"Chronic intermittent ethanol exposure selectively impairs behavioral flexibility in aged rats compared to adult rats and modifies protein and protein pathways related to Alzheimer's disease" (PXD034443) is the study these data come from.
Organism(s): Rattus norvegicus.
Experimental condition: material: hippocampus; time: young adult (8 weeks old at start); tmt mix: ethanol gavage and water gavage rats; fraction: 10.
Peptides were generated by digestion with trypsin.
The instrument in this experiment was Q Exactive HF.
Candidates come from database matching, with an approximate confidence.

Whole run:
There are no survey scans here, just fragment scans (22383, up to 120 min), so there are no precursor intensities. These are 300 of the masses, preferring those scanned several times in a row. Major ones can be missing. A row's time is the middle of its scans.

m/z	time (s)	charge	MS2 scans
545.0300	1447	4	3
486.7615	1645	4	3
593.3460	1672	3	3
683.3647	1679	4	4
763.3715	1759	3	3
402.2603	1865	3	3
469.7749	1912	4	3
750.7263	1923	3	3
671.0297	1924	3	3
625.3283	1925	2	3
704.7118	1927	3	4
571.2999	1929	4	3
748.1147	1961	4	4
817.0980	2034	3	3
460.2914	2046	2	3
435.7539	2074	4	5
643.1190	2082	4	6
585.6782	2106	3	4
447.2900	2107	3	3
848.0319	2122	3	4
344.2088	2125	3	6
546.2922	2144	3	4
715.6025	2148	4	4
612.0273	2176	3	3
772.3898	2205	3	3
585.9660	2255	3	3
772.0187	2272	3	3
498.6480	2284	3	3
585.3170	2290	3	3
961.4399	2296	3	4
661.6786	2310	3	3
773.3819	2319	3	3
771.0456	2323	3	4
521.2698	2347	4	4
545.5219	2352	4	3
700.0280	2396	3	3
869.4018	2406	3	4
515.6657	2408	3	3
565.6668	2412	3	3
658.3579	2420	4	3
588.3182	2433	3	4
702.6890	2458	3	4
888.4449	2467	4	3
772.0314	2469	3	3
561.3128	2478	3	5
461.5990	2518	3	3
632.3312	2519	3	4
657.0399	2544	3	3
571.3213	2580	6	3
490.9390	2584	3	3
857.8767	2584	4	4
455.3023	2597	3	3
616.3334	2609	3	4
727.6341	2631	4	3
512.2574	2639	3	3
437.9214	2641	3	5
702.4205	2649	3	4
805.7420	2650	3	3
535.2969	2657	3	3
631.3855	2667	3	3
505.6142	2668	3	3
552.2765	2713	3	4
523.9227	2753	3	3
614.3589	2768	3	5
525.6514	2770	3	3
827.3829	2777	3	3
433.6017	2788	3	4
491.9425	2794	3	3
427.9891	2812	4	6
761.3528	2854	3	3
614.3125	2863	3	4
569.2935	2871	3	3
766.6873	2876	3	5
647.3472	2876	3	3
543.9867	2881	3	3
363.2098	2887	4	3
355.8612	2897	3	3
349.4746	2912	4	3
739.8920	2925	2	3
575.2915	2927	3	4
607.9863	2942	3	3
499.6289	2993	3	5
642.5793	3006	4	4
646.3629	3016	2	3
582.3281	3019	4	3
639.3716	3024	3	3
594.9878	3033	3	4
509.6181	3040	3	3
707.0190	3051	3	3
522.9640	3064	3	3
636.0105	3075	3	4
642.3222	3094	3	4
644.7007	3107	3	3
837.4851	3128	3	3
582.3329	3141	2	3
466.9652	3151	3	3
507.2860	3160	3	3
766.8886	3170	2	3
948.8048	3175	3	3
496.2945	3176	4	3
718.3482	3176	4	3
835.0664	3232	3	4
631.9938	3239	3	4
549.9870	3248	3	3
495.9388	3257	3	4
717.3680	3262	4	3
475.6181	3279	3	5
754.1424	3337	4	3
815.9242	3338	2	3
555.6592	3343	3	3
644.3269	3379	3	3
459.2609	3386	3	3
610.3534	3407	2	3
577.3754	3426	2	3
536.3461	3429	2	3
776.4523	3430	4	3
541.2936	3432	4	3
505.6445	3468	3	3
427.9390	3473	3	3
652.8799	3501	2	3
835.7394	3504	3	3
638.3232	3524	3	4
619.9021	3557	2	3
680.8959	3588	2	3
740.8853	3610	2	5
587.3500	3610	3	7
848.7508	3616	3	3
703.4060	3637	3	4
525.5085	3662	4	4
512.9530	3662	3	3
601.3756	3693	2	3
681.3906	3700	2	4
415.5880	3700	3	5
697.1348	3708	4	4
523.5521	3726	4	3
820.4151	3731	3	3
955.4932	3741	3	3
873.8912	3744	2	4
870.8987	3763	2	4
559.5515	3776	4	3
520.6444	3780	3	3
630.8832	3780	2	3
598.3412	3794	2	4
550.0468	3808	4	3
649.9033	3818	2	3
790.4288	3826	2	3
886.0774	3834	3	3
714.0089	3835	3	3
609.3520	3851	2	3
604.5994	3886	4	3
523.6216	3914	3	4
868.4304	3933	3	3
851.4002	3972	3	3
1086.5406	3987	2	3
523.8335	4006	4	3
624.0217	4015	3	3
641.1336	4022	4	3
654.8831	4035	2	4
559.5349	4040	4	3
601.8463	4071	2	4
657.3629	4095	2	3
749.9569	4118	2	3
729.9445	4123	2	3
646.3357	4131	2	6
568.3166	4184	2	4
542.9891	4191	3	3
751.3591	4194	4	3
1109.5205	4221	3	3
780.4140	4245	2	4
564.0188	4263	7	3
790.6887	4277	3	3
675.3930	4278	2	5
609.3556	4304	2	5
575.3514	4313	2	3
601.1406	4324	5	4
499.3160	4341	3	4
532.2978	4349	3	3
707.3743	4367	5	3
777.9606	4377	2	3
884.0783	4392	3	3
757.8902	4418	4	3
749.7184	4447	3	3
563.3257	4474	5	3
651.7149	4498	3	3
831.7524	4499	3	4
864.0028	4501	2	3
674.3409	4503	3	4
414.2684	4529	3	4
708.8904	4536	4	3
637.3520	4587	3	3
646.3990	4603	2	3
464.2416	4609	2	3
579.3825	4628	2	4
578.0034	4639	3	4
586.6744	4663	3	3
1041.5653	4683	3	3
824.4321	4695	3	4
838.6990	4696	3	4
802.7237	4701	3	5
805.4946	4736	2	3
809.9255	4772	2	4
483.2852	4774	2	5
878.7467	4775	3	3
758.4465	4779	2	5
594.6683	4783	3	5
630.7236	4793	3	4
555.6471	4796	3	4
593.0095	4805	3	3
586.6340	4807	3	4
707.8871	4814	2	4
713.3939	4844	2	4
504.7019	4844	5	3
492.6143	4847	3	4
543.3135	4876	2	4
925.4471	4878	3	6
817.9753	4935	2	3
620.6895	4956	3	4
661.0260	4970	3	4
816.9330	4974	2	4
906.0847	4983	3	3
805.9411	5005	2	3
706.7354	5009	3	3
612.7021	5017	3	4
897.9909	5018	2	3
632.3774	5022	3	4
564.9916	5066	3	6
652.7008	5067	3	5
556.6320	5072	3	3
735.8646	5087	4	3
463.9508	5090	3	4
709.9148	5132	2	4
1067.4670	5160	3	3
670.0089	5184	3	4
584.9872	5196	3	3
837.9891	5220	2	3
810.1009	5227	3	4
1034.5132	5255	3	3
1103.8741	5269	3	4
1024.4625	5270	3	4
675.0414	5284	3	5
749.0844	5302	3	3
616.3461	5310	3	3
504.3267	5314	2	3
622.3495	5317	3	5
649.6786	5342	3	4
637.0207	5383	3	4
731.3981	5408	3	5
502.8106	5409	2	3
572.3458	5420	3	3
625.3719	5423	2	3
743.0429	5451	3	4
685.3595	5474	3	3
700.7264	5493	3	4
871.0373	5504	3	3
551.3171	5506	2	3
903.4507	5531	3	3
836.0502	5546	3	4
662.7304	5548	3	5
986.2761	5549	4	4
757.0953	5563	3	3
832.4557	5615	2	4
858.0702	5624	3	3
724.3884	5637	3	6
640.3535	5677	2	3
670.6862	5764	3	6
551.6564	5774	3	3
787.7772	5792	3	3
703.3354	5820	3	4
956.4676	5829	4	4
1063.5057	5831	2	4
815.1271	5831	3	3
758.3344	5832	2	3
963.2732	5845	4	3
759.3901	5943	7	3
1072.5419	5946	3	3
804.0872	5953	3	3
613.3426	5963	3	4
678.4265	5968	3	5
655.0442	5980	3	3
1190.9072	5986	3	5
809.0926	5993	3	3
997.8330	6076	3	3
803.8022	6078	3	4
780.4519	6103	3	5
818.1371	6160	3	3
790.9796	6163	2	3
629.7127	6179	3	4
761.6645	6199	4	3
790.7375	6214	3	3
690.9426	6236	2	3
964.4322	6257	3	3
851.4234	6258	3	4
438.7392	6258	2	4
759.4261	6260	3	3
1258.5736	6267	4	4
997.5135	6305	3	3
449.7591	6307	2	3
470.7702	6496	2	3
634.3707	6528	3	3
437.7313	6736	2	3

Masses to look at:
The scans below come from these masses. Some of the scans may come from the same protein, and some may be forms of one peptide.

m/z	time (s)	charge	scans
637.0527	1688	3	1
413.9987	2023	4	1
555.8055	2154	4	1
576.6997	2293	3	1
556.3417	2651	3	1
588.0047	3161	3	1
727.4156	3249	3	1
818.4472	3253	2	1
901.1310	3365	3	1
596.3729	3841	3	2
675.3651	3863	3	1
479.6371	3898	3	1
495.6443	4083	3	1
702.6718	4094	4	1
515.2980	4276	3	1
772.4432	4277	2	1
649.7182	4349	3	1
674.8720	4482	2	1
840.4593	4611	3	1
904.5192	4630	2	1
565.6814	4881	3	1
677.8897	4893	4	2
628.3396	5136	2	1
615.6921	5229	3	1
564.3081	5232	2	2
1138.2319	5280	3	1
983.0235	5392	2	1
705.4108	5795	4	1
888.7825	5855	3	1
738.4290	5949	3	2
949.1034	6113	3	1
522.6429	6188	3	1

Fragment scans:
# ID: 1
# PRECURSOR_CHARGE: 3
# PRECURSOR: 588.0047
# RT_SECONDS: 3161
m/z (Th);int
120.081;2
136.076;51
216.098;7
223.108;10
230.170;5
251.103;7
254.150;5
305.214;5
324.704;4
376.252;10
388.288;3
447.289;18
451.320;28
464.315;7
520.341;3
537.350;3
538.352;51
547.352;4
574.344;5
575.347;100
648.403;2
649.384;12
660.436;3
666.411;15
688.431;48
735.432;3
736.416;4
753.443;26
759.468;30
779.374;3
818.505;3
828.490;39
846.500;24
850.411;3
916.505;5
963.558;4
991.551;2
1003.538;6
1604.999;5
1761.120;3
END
Fragment matches:
ion	m/z
Y immonium	136.076
int SQ	216.098
int SY-28	223.108
int SY	251.103
cleaved tag	305.214
y3-18^2	324.704
b1	376.252
b2	447.289
y1	451.320
y2-18	520.341
y2	538.352
a3	547.352
b3	575.347
y3-18	648.403
y3-17	649.384
a4	660.436
y3	666.411
b4	688.431
y4-18	735.432
y4-17	736.416
y4	753.443
b5	759.468
a6	818.505
b6-18	828.490
b6	846.500
y5	916.505
b7-18	991.551
y6	1003.538
Best candidate: (+304.21)-AAQLASYSQSK(+304.21) - 0.99

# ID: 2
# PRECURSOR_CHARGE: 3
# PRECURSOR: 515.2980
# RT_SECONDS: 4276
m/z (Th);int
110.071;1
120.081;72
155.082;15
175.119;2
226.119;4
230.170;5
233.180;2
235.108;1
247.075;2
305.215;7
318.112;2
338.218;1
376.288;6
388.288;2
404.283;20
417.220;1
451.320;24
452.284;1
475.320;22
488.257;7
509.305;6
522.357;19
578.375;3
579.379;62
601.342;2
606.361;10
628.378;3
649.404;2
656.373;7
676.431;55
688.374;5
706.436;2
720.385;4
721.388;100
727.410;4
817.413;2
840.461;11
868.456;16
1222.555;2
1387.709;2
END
Fragment matches:
ion	m/z
F immonium	120.081
int PG	155.082
int PGA	226.119
int MD	247.075
cleaved tag	305.215
int AMD	318.112
a1	376.288
b1	404.283
y1	451.320
b2	475.320
y2	522.357
y3	579.379
b3	606.361
y4	676.431
b4	721.388
a5	840.461
b5	868.456
Best candidate: (+304.21)-VAMDFPGAK(+304.21) - 0.99

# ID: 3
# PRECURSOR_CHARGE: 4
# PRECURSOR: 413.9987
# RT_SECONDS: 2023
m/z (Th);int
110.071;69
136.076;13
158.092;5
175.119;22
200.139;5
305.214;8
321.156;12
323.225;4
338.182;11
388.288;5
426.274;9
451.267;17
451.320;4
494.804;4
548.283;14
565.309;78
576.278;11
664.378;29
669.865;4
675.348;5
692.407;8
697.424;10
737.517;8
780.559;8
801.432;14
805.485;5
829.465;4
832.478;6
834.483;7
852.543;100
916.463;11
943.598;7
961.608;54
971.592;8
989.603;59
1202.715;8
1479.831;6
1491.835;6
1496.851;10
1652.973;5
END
Fragment matches:
ion	m/z
H immonium	110.071
Y immonium	136.076
y1-17	158.092
y1	175.119
cleaved tag	305.214
y2-17	321.156
y2	338.182
y3	451.267
y4-17	548.283
y4	565.309
y5	664.378
b1	737.517
y6	801.432
b2	852.543
y7	916.463
a3	961.608
b3-18	971.592
b3	989.603
b5	1202.715
parent	1652.973
Best candidate: (+304.21)-K(+304.21)N(+0.98)HVNLYR - 0.99

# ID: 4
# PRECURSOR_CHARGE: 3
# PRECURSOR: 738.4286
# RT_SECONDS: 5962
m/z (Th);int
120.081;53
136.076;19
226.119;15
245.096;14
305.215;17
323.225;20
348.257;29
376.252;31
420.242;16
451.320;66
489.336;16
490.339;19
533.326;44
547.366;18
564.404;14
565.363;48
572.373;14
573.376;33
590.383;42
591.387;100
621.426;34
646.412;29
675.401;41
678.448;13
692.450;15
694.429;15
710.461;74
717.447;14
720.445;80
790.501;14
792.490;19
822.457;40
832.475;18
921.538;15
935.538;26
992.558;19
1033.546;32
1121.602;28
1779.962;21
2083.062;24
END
Fragment matches:
ion	m/z
cleaved tag	305.215
y1	451.320
y2	564.404
y3	621.426
b5	822.457
b6	935.538
b7	992.558
b8	1121.602
Best candidate: (+304.21)-STETVIGEMINLGLK(+304.21) - 0.99

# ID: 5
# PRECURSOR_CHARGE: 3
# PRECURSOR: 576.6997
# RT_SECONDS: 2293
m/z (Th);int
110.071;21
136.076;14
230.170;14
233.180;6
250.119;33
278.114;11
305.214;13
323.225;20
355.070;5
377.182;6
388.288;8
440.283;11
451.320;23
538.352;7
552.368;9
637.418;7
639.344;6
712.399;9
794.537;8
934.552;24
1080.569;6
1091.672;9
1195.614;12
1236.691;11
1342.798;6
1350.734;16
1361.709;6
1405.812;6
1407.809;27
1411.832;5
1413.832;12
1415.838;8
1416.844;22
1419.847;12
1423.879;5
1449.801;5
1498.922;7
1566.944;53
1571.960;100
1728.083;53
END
Fragment matches:
ion	m/z
cleaved tag	305.214
y1	451.320
y2	538.352
y3	637.418
b2	794.537
y6	934.552
b5	1091.672
parent	1728.083
Best candidate: (+304.21)-GK(+304.21)PAEVSK(+304.21) - 0.90

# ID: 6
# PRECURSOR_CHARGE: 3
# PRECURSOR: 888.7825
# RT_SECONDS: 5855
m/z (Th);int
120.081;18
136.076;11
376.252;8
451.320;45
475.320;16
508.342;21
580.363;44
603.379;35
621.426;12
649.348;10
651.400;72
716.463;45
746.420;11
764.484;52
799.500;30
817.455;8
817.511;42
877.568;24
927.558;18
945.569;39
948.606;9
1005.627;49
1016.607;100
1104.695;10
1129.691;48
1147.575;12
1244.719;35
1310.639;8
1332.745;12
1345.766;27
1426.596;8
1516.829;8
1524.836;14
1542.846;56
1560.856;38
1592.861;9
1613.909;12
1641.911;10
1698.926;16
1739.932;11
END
Fragment matches:
ion	m/z
F immonium	120.081
Y immonium	136.076
y1	451.320
y2	508.342
y3	621.426
b3	746.420
b4	817.455
b8	1147.575
b9	1310.639
Best candidate: (+304.21)-FFFAGDTGYC(+57.02)PAFEEIGK(+304.21) - 0.90

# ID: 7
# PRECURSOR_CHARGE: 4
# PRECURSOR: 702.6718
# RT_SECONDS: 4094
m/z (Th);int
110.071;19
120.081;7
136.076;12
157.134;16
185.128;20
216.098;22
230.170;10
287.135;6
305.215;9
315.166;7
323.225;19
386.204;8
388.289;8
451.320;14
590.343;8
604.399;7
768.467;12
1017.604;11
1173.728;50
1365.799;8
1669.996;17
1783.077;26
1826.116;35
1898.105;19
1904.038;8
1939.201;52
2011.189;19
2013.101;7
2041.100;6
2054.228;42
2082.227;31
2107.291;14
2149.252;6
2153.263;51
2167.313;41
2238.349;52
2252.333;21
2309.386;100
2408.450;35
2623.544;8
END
Fragment matches:
ion	m/z
Y immonium	136.076
a2	157.134
b2	185.128
int SQ	216.098
int ASQ	287.135
cleaved tag	305.215
int SQV	315.166
int ASQV	386.204
y1	451.320
y8	1173.728
y11	1826.116
y12	1939.201
y13	2054.228
y14	2167.313
y15	2238.349
y16	2309.386
y17	2408.450
y19	2623.544
Best candidate: IASQVAALDLGYK(+304.21)PGVEAIRK(+304.21) - 0.99

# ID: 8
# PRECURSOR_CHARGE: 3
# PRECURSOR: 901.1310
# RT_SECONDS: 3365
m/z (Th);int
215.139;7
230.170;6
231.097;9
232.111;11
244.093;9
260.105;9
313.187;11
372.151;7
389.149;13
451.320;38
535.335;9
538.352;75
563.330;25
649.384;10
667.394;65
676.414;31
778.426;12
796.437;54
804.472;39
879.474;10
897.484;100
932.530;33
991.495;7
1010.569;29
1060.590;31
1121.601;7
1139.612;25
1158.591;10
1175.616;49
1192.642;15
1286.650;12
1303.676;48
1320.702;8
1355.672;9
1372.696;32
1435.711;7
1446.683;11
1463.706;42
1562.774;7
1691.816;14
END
Fragment matches:
ion	m/z
int IT	215.139
int TE	231.097
int C(+57.02)V-28	232.111
int QD	244.093
int C(+57.02)V	260.105
b3	313.187
int QQD	372.151
int C(+57.02)VE	389.149
y1	451.320
a5	535.335
y2	538.352
b5	563.330
y3-18	649.384
y3	667.394
b6	676.414
y4-18	778.426
y4	796.437
b7	804.472
y5-18	879.474
y5	897.484
b8	932.530
y6	1010.569
b9	1060.590
y7-18	1121.601
y7	1139.612
b10-17	1158.591
b10	1175.616
b11-17	1286.650
b11	1303.676
a12	1435.711
b12-17	1446.683
b12	1463.706
b13	1562.774
b14	1691.816
Best candidate: LAQIHIQQQDQC(+57.02)VEITEESK(+304.21) - 0.99

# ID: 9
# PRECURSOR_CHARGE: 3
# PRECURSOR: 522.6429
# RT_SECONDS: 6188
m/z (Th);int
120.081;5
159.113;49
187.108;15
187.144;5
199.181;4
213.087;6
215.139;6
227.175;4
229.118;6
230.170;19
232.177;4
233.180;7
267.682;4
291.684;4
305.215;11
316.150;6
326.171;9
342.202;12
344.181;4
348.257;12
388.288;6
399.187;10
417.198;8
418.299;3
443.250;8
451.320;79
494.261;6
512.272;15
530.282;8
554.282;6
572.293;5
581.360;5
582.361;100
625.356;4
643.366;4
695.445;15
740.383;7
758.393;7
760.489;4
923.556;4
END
Fragment matches:
ion	m/z
a2	159.113
b2	187.108
int TL-28	187.144
int LL-28	199.181
int TL	215.139
int LL	227.175
int VE	229.118
y2^2	291.684
cleaved tag	305.215
b3	316.150
int ETL-18	326.171
int LLD	342.202
int ETL	344.181
b4-18	399.187
b4	417.198
int VETL	443.250
y1	451.320
b5-18	512.272
b5	530.282
y2	582.361
b6-18	625.356
b6	643.366
y3	695.445
b7-18	740.383
b7	758.393
y5	923.556
Best candidate: SVETLLDLIMK(+304.21) - 0.99

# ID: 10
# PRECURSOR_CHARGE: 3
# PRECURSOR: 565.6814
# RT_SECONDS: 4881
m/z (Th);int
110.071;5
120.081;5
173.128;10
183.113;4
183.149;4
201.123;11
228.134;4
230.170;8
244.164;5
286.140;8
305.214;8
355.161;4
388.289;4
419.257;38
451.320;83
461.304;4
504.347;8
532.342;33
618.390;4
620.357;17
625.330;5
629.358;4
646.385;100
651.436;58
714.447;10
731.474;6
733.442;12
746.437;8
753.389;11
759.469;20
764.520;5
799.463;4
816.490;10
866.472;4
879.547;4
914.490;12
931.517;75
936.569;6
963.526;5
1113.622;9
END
Fragment matches:
ion	m/z
int IS-28	173.128
int IS-18	183.113
int IS	201.123
int IN	228.134
int IGD	286.140
cleaved tag	305.214
b1	419.257
y1	451.320
a2	504.347
b2	532.342
a3	618.390
b3-17	629.358
b3	646.385
y3	651.436
a4	731.474
b4	759.469
y4	764.520
b5-17	799.463
b5	816.490
y5	879.547
b6-17	914.490
b6	931.517
y6	936.569
b8-18	1113.622
Best candidate: (+304.21)-NINIGDISIK(+304.21) - 0.99

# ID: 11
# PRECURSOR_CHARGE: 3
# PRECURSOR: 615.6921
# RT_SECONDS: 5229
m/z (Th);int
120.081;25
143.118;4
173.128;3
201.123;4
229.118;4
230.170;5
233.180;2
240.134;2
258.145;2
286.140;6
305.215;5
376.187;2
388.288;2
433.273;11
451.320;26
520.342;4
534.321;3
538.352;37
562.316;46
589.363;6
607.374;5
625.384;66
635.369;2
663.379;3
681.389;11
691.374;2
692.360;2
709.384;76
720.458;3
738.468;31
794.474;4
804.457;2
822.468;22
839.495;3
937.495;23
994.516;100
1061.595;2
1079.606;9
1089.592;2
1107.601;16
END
Fragment matches:
ion	m/z
F immonium	120.081
int LS-28	173.128
int LS	201.123
int ID	229.118
int IDG	286.140
cleaved tag	305.215
int FID	376.187
b1	433.273
y1	451.320
y2-18	520.342
a2	534.321
y2	538.352
b2	562.316
y3-18	607.374
y3	625.384
a3	681.389
b3-18	691.374
b3-17	692.360
b3	709.384
y4-18	720.458
y4	738.468
a4	794.474
b4-18	804.457
b4	822.468
b5	937.495
b6	994.516
a7	1079.606
b7-18	1089.592
b7	1107.601
Best candidate: (+304.21)-QEFIDGILSSK(+304.21) - 0.99

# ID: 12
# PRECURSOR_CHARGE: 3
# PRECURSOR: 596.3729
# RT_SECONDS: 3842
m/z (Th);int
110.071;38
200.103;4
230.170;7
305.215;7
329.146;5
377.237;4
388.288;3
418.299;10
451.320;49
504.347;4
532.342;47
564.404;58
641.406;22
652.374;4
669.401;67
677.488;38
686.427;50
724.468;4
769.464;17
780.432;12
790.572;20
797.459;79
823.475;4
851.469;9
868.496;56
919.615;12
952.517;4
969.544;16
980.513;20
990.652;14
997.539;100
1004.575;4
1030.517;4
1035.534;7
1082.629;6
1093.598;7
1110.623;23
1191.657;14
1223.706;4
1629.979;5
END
Fragment matches:
ion	m/z
H immonium	110.071
int QA	200.103
cleaved tag	305.215
int QAE	329.146
b1	418.299
y1	451.320
a2	504.347
b2	532.342
y2	564.404
a3	641.406
b3-17	652.374
b3	669.401
y3	677.488
a4	769.464
b4-17	780.432
y4	790.572
b4	797.459
b5-17	851.469
b5	868.496
y5	919.615
a6	969.544
b6-17	980.513
y6	990.652
b6	997.539
a7	1082.629
b7-17	1093.598
b7	1110.623
b8	1223.706
Best candidate: (+304.21)-LNHQAELLLK(+304.21) - 0.99

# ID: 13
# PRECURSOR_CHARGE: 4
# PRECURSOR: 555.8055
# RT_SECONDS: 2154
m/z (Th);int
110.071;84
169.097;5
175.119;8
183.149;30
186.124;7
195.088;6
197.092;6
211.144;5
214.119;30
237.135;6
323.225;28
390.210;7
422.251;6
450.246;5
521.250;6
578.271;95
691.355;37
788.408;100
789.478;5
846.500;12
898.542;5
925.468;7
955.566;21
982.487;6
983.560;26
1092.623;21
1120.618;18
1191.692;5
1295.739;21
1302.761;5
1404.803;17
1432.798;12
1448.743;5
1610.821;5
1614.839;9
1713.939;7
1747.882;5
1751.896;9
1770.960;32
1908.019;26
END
Fragment matches:
ion	m/z
H immonium	110.071
y1	175.119
int PI-28	183.149
int NV-28	186.124
int HG	195.088
int PI	211.144
int NV	214.119
int VH	237.135
y4	390.210
y5	521.250
y6	578.271
y7	691.355
y8	788.408
y9	925.468
y10	982.487
b11	1295.739
a12	1404.803
b12	1432.798
y16-18	1448.743
Best candidate: (+304.21)-VNVHGGAVSLGHPIGMSGAR - 0.90

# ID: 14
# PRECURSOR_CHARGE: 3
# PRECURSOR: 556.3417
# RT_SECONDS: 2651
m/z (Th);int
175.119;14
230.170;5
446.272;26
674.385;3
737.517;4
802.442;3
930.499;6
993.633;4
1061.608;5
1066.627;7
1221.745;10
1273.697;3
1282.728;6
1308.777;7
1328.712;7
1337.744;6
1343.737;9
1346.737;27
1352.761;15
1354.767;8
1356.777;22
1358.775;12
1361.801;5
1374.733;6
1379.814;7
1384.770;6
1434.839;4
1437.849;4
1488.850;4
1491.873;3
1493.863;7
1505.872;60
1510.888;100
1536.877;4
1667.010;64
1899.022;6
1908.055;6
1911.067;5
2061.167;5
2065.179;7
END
Fragment matches:
ion	m/z
y1	175.119
y4	446.272
y6	674.385
b1	737.517
y7	802.442
y8	930.499
b3	993.633
b5	1221.745
b6	1308.777
b7-18	1361.801
b7	1379.814
parent	1667.010
Best candidate: (+304.21)-K(+304.21)QQLDSALR - 0.99

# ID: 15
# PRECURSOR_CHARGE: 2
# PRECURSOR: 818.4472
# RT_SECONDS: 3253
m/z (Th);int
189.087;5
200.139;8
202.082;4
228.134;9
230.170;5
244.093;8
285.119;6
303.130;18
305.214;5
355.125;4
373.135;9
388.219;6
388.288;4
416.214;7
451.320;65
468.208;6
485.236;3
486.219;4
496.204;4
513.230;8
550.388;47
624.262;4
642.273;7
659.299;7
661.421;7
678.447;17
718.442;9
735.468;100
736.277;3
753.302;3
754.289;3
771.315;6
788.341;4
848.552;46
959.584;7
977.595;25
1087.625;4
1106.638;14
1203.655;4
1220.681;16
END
Fragment matches:
ion	m/z
b2	189.087
int NL-28	200.139
int SN	202.082
int NL	228.134
int NE	244.093
b3-18	285.119
b3	303.130
cleaved tag	305.214
int NEE-18	355.125
int NEE	373.135
a4	388.219
b4	416.214
y1	451.320
int LNEE	486.219
b5-17	513.230
y2	550.388
b6-17	642.273
b6	659.299
y3-17	661.421
y3	678.447
y4-17	718.442
y4	735.468
b7-17	771.315
b7	788.341
y5	848.552
y6-18	959.584
y6	977.595
y7	1106.638
y8-17	1203.655
y8	1220.681
Best candidate: TSNLNEELGQVK(+304.21) - 0.99

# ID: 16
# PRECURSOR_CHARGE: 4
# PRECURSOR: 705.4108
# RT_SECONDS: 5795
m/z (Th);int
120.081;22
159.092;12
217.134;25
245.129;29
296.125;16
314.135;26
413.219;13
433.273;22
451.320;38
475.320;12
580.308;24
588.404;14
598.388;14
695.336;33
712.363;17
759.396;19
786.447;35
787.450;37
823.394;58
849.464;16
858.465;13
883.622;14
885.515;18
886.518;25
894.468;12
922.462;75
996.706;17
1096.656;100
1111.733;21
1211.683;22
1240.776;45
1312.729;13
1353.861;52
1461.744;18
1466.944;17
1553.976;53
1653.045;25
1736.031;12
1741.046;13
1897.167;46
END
Fragment matches:
ion	m/z
F immonium	120.081
int PF-28	217.134
int PF	245.129
b1	433.273
y1	451.320
b2	580.308
b3	695.336
b4-64	759.396
b4	823.394
b5-64	858.465
y2	883.622
a5	894.468
b5	922.462
y3	996.706
y4	1111.733
y5	1240.776
y6	1353.861
y7	1466.944
y8	1553.976
y9	1653.045
y11	1897.167
Best candidate: (+304.21)-QM(+15.99)DQVPFVSLIEDLK(+304.21)K(+304.21) - 0.99

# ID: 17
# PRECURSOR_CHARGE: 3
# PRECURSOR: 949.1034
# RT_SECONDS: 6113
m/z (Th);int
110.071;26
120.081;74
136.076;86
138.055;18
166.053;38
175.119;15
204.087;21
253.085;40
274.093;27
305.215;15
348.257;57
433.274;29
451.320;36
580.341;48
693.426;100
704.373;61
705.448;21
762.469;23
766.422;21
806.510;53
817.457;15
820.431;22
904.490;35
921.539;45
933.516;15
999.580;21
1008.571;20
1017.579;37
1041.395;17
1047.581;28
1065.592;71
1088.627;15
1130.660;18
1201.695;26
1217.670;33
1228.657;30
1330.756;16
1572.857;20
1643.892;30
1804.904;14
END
Fragment matches:
ion	m/z
H immonium	110.071
F immonium	120.081
Y immonium	136.076
y1	166.053
y2	253.085
cleaved tag	305.215
b1	433.274
b2	580.341
b3	693.426
b4	806.510
b5	921.539
b6	1008.571
y8	1041.395
b7-18	1047.581
b7	1065.592
b8	1228.657
b13	1804.904
Best candidate: (+304.21)-QFLLDSGYFSDNILC(+57.02)HFC(+57.02)ASM(+15.99) - 0.99

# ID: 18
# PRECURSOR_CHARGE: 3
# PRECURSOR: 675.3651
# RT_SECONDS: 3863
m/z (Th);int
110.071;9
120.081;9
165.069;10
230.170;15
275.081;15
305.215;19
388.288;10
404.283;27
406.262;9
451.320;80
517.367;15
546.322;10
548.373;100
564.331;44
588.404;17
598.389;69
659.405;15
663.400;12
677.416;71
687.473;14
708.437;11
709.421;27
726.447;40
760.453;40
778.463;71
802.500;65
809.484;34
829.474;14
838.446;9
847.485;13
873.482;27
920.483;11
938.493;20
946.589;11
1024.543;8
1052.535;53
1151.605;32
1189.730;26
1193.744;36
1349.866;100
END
Fragment matches:
ion	m/z
F immonium	120.081
int C(+57.02)N	275.081
cleaved tag	305.215
b1	406.262
y1	451.320
b3-18	546.322
b3	564.331
y2	598.389
b4-18	659.405
b4	677.416
y3-18	708.437
y3-17	709.421
y3	726.447
b5-18	760.453
b5	778.463
y4-64	809.484
y4	873.482
b6-18	920.483
b6	938.493
a7	1024.543
b7	1052.535
b8	1151.605
Best candidate: (+304.21)-TGTLTC(+57.02)NVM(+15.99)QFK(+304.21) - 0.99

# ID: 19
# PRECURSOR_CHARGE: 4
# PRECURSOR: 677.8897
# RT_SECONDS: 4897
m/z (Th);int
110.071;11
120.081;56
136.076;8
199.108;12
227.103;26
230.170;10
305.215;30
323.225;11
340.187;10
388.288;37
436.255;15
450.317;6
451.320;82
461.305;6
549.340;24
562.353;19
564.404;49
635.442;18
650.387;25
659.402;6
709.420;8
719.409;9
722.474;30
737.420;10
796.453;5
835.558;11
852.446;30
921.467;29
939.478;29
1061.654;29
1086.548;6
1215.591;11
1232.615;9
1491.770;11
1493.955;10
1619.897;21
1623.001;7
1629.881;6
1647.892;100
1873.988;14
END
Fragment matches:
ion	m/z
F immonium	120.081
int PE-28	199.108
int PE	227.103
cleaved tag	305.215
int PEL	340.187
b1	436.255
y1	451.320
b2	549.340
int EK(+304.21)	562.353
y2	564.404
y3	635.442
b3	650.387
int EK(+304.21)P	659.402
a4	709.420
b4-18	719.409
y4	722.474
b4	737.420
int SFEK(+304.21)	796.453
y5	835.558
b5	852.446
b6-18	921.467
b6	939.478
y7	1061.654
b7	1086.548
b8	1215.591
y8	1493.955
a9	1619.897
y9	1623.001
b9-18	1629.881
b9	1647.892
b11	1873.988
Best candidate: (+304.21)-MLTSDSFEK(+304.21)PELSALK(+304.21) - 0.99

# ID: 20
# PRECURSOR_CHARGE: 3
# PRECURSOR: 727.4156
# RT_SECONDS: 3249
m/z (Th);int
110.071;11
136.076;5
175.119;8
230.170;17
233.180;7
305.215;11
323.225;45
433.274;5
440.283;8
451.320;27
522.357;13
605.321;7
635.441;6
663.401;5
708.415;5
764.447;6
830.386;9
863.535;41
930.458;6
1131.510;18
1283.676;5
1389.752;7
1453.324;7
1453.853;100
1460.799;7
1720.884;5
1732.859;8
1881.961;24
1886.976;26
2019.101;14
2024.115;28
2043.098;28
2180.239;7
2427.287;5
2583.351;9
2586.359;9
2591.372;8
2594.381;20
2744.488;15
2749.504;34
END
Fragment matches:
ion	m/z
cleaved tag	305.215
y1	451.320
y4	764.447
parent	2180.239
Best candidate: (+304.21)-GRPPIATFSANPDTK(+304.21) - 0.60

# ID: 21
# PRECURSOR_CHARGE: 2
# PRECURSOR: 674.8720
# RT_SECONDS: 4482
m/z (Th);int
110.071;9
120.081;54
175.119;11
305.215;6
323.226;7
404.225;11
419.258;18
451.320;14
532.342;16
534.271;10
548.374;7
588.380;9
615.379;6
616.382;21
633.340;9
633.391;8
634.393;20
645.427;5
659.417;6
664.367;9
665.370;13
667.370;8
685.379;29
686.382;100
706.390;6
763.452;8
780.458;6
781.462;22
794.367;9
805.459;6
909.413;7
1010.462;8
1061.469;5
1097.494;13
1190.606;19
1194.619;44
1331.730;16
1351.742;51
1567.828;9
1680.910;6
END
Fragment matches:
ion	m/z
y1	175.119
cleaved tag	305.215
b3	664.367
y5	685.379
Best candidate: (+304.21)-MLDPQVWR - 0.85

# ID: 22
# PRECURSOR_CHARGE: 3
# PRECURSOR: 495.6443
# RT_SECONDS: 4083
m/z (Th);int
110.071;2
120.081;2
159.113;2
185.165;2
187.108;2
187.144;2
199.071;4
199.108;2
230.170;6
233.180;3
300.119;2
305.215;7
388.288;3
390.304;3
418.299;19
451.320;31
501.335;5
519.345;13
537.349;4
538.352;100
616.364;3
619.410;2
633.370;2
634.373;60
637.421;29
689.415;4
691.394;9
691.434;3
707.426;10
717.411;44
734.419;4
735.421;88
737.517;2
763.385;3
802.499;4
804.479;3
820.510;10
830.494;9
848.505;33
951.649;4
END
Fragment matches:
ion	m/z
int VS-28	159.113
int VS	187.108
cleaved tag	305.215
a1	390.304
b1	418.299
y1	451.320
b2-18	501.335
b2	519.345
y2	538.352
b3-18	616.364
y3-18	619.410
b3	634.373
y3	637.421
a4	707.426
b4-18	717.411
b4	735.421
a5	820.510
b5-18	830.494
b5	848.505
Best candidate: (+304.21)-LTDTLVSK(+304.21) - 0.99

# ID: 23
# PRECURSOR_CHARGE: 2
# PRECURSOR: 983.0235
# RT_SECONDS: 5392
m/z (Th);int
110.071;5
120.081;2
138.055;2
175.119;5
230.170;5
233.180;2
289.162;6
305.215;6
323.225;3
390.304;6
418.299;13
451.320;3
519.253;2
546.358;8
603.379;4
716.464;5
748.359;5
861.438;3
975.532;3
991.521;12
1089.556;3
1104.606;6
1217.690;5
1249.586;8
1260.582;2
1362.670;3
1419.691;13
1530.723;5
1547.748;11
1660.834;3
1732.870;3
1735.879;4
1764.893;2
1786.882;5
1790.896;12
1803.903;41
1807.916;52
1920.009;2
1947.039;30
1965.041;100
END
Fragment matches:
ion	m/z
y1	175.119
y2	289.162
cleaved tag	305.215
a1	390.304
b1	418.299
y4	519.253
b2	546.358
b3	603.379
b4	716.464
y6	748.359
y7	861.438
b6	991.521
y9	1089.556
b7	1104.606
b8	1217.690
y10	1249.586
y11	1362.670
y12	1419.691
y13-17	1530.723
y13	1547.748
parent	1965.041
Best candidate: (+304.21)-LQGLC(+57.02)DLLTQTENR - 0.99

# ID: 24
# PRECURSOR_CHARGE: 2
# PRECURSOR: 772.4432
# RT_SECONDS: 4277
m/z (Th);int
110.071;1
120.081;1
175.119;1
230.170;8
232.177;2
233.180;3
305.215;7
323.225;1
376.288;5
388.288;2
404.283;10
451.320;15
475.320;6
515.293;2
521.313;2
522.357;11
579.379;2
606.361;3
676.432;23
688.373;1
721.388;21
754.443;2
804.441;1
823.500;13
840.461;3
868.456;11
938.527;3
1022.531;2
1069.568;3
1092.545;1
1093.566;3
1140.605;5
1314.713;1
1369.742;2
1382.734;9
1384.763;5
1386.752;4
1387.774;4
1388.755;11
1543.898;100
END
The same neutral mass as scan 2, at another charge and at about the same time. Shared peaks include that scan's b2, b3, b4, b5, y1, y2, y3 and y4.
Fragment matches:
ion	m/z
F immonium	120.081
cleaved tag	305.215
a1	376.288
b1	404.283
y1	451.320
b2	475.320
y2	522.357
y3	579.379
b3	606.361
y4	676.432
b4	721.388
y5	823.500
a5	840.461
b5	868.456
y6	938.527
b7	1022.531
y7	1069.568
b8	1093.566
y8	1140.605
Best candidate: (+304.21)-VAMDFPGAK(+304.21) - 0.99

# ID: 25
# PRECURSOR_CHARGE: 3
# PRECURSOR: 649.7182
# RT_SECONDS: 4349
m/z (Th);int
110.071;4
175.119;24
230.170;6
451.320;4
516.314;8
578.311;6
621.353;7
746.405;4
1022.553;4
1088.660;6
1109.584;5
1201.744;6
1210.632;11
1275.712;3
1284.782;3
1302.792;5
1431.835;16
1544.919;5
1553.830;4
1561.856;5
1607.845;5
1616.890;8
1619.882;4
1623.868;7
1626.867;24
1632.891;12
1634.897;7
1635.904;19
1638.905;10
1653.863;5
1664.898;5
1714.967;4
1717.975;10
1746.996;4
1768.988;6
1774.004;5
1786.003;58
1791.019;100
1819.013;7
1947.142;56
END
Fragment matches:
ion	m/z
y1	175.119
y4	516.314
y6	746.405
y8	1022.553
b4	1088.660
y9	1109.584
b5	1201.744
y10	1210.632
b6-18	1284.782
b6	1302.792
b7	1431.835
b8	1544.919
parent	1947.142
Best candidate: (+304.21)-K(+304.21)TSYLTELIDR - 0.99

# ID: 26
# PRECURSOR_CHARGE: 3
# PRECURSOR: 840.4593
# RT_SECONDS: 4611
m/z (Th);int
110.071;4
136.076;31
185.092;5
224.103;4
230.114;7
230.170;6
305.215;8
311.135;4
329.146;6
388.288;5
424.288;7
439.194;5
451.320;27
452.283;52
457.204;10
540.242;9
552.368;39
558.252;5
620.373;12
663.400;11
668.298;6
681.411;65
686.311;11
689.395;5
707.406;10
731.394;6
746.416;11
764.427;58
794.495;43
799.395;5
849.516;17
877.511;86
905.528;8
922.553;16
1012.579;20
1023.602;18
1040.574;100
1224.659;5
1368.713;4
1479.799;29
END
Fragment matches:
ion	m/z
Y immonium	136.076
int PS	185.092
int QT	230.114
cleaved tag	305.215
int PSGS	329.146
a1	424.288
y1	451.320
b1	452.283
int PSGSQ	457.204
y2	552.368
int PSGSQT	558.252
b3	620.373
y3-18	663.400
y3	681.411
b4-18	689.395
b4	707.406
y11-18^2	731.394
b5-18	746.416
b5	764.427
y4	794.495
a6	849.516
b6	877.511
y5-17	905.528
y5	922.553
a7	1012.579
y6	1023.602
b7	1040.574
b9	1224.659
b11	1368.713
y11	1479.799
Best candidate: (+304.21)-FPASGLYPSGSQTQIETK(+304.21) - 0.99

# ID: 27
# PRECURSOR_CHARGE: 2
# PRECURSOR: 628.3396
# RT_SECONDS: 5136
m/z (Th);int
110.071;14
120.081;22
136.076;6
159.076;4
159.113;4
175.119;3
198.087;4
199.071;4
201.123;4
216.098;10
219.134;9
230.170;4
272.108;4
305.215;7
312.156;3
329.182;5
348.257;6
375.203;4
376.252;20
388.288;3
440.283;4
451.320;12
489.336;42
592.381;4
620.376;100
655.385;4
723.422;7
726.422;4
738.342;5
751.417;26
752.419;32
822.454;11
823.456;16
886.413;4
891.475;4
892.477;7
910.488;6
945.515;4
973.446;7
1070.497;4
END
Fragment matches:
ion	m/z
int AS	159.076
int SQ-18	198.087
y2-18	201.123
int SQ	216.098
y2	219.134
cleaved tag	305.215
y3-18	329.182
a1	348.257
b1	376.252
b2	489.336
a3	592.381
b3	620.376
a4	723.422
b4	751.417
b5	822.454
b6-18	891.475
Best candidate: (+304.21)-AIMMASQSL - 0.99

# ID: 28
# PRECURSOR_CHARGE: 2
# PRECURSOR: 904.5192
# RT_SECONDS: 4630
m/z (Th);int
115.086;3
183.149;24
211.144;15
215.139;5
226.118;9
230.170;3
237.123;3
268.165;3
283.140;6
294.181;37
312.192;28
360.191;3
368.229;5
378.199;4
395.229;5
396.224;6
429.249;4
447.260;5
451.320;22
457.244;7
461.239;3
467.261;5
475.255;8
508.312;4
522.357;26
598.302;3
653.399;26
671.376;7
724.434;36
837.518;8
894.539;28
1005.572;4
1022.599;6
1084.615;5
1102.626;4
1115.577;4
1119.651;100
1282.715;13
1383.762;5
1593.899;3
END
Fragment matches: -
Best candidate: no reliable match

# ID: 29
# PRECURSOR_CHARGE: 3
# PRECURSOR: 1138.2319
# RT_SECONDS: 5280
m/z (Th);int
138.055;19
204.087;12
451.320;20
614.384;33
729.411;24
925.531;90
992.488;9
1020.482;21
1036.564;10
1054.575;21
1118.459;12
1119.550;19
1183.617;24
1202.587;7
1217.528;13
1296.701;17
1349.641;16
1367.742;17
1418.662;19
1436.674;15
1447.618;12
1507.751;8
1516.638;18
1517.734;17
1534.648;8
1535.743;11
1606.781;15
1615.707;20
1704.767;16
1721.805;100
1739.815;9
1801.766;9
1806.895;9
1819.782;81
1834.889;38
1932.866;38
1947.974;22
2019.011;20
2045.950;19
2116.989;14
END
Fragment matches: -
Best candidate: unidentified

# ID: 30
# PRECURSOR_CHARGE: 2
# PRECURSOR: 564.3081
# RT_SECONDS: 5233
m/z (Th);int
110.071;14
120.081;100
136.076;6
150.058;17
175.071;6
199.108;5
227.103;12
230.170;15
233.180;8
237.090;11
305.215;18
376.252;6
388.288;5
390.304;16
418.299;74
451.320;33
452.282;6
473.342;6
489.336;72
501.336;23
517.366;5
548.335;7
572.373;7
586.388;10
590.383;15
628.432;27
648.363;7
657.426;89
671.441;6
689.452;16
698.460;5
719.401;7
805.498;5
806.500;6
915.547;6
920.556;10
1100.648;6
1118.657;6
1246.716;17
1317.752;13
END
Fragment matches:
ion	m/z
F immonium	120.081
y1	150.058
int SS	175.071
y2	237.090
cleaved tag	305.215
a1	390.304
b1	418.299
b2	489.336
b3	586.388
b4	657.426
Best candidate: (+304.21)-IAPAFSSM - 0.98

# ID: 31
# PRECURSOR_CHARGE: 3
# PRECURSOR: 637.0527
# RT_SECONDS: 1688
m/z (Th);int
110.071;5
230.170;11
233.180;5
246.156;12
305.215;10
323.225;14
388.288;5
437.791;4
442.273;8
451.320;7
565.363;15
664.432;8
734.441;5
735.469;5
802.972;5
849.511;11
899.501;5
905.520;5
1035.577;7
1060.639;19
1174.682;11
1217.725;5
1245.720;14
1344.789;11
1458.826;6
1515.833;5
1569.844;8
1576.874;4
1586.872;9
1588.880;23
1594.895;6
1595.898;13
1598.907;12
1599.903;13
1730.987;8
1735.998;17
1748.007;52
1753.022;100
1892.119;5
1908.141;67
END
Fragment matches:
ion	m/z
H immonium	110.071
cleaved tag	305.215
b2^2	437.791
b1	442.273
y1	451.320
y2	565.363
y3	664.432
y8^2	734.441
y4	735.469
y5	849.511
y7	1035.577
b4	1060.639
b5	1174.682
a6	1217.725
b6	1245.720
b7	1344.789
b8	1458.826
Best candidate: (+304.21)-HK(+304.21)ADNAVNK(+304.21) - 0.99

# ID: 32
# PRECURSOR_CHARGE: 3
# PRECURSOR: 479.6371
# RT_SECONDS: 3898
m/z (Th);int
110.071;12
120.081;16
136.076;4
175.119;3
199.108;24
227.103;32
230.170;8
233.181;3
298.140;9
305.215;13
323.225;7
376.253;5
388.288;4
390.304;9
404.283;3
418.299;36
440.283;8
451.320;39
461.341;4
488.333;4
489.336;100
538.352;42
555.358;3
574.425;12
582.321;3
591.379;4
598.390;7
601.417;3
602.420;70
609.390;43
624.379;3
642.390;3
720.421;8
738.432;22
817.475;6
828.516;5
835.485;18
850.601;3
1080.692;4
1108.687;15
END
Fragment matches:
ion	m/z
int PE-28	199.108
int PE	227.103
int PEA	298.140
cleaved tag	305.215
a1	390.304
b1	418.299
y1	451.320
a2	461.341
b2	489.336
y2	538.352
a3	574.425
y3-18	591.379
b3	602.420
y3	609.390
y4-18	720.421
y4	738.432
y5-18	817.475
b5	828.516
y5	835.485
Best candidate: (+304.21)-IAIPEASK(+304.21) - 0.99

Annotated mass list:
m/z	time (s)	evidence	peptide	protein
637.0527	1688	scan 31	(+304.21)-HK(+304.21)ADNAVNK(+304.21)	Atp8a1
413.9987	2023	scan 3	(+304.21)-K(+304.21)N(+0.98)HVNLYR	Atp8a1
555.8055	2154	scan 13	(+304.21)-VNVHGGAVSLGHPIGMSGAR	Acat1
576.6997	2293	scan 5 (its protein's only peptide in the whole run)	(+304.21)-GK(+304.21)PAEVSK(+304.21)	Rapgef1 (rests on one peptide)
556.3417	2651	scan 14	(+304.21)-K(+304.21)QQLDSALR	Dst
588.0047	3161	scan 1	(+304.21)-AAQLASYSQSK(+304.21)	Slc25a11
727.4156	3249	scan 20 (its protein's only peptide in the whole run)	(+304.21)-GRPPIATFSANPDTK(+304.21) (uncertain)	Ep400, if the peptide is right (rests on one peptide)
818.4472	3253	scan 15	TSNLNEELGQVK(+304.21)	Atp8a1
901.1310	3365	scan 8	LAQIHIQQQDQC(+57.02)VEITEESK(+304.21)	Dctn3
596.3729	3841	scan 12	(+304.21)-LNHQAELLLK(+304.21)	Dst
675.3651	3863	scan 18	(+304.21)-TGTLTC(+57.02)NVM(+15.99)QFK(+304.21)	Atp8a1
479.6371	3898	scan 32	(+304.21)-IAIPEASK(+304.21)	Dctn3
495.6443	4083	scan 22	(+304.21)-LTDTLVSK(+304.21)	Ktn1
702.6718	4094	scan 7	IASQVAALDLGYK(+304.21)PGVEAIRK(+304.21)	Ndufs1
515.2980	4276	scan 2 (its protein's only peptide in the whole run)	(+304.21)-VAMDFPGAK(+304.21)	Amt (rests on one peptide)
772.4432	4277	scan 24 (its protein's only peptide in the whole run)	(+304.21)-VAMDFPGAK(+304.21)	Amt (rests on one peptide)
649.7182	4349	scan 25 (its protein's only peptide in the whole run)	(+304.21)-K(+304.21)TSYLTELIDR	Stk24 (rests on one peptide)
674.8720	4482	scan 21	(+304.21)-MLDPQVWR	Slc6a17
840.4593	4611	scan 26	(+304.21)-FPASGLYPSGSQTQIETK(+304.21)	Dst
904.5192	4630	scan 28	unknown	-
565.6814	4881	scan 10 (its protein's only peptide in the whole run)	(+304.21)-NINIGDISIK(+304.21)	Ap3s1 (rests on one peptide)
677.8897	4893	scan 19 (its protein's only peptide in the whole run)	(+304.21)-MLTSDSFEK(+304.21)PELSALK(+304.21)	Trmt5 (rests on one peptide)
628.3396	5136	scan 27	(+304.21)-AIMMASQSL	Acat1
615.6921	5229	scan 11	(+304.21)-QEFIDGILSSK(+304.21)	Dst
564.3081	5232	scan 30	(+304.21)-IAPAFSSM	Txnl1
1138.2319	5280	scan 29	unknown	-
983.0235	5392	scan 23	(+304.21)-LQGLC(+57.02)DLLTQTENR	Dst
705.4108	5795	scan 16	(+304.21)-QM(+15.99)DQVPFVSLIEDLK(+304.21)K(+304.21)	Ktn1
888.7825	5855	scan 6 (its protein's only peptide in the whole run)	(+304.21)-FFFAGDTGYC(+57.02)PAFEEIGK(+304.21)	Napepld (rests on one peptide)
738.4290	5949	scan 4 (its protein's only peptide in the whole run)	(+304.21)-STETVIGEMINLGLK(+304.21)	Synm (rests on one peptide)
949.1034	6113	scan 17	(+304.21)-QFLLDSGYFSDNILC(+57.02)HFC(+57.02)ASM(+15.99)	Slc25a11
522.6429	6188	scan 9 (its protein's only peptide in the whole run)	SVETLLDLIMK(+304.21)	Rab27b (rests on one peptide)

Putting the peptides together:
- Scans 1 and 17: 2 peptides of Mitochondrial 2-oxoglutarate/malate carrier protein (Slc25a11, A6HG73). These scans cover residues 196-227 of its 314 residues.
- Scans 3, 15, 18 and 31: 4 peptides of Phospholipid-transporting ATPase (Atp8a1, A6JDA0). These scans cover residues 124-132, 393-404, 411-422 and 1040-1047 of its 1088 residues.
- Scans 8 and 32: 2 peptides of Dynactin 3-like 1 (Dctn3, A0A8I6ACK1). These scans cover residues 76-83 and 129-148 of its 236 residues.
- Scans 11, 12, 14, 23 and 26: 5 peptides of Dystonin (Dst, A0A8I5ZQD4). These scans cover residues 3737-3750, 6420-6429, 6571-6579, 7217-7234 and 7313-7323 of its 7701 residues.
- Scans 13 and 27: 2 peptides of Acetyl-CoA acetyltransferase, mitochondrial (Acat1, P17764). These scans cover residues 129-137 and 371-390 of its 424 residues.
- Scans 16 and 22: 2 peptides of Kinectin 1 (Ktn1, A0A8I6A4W2). These scans cover residues 538-545 and 788-803 of its 1325 residues.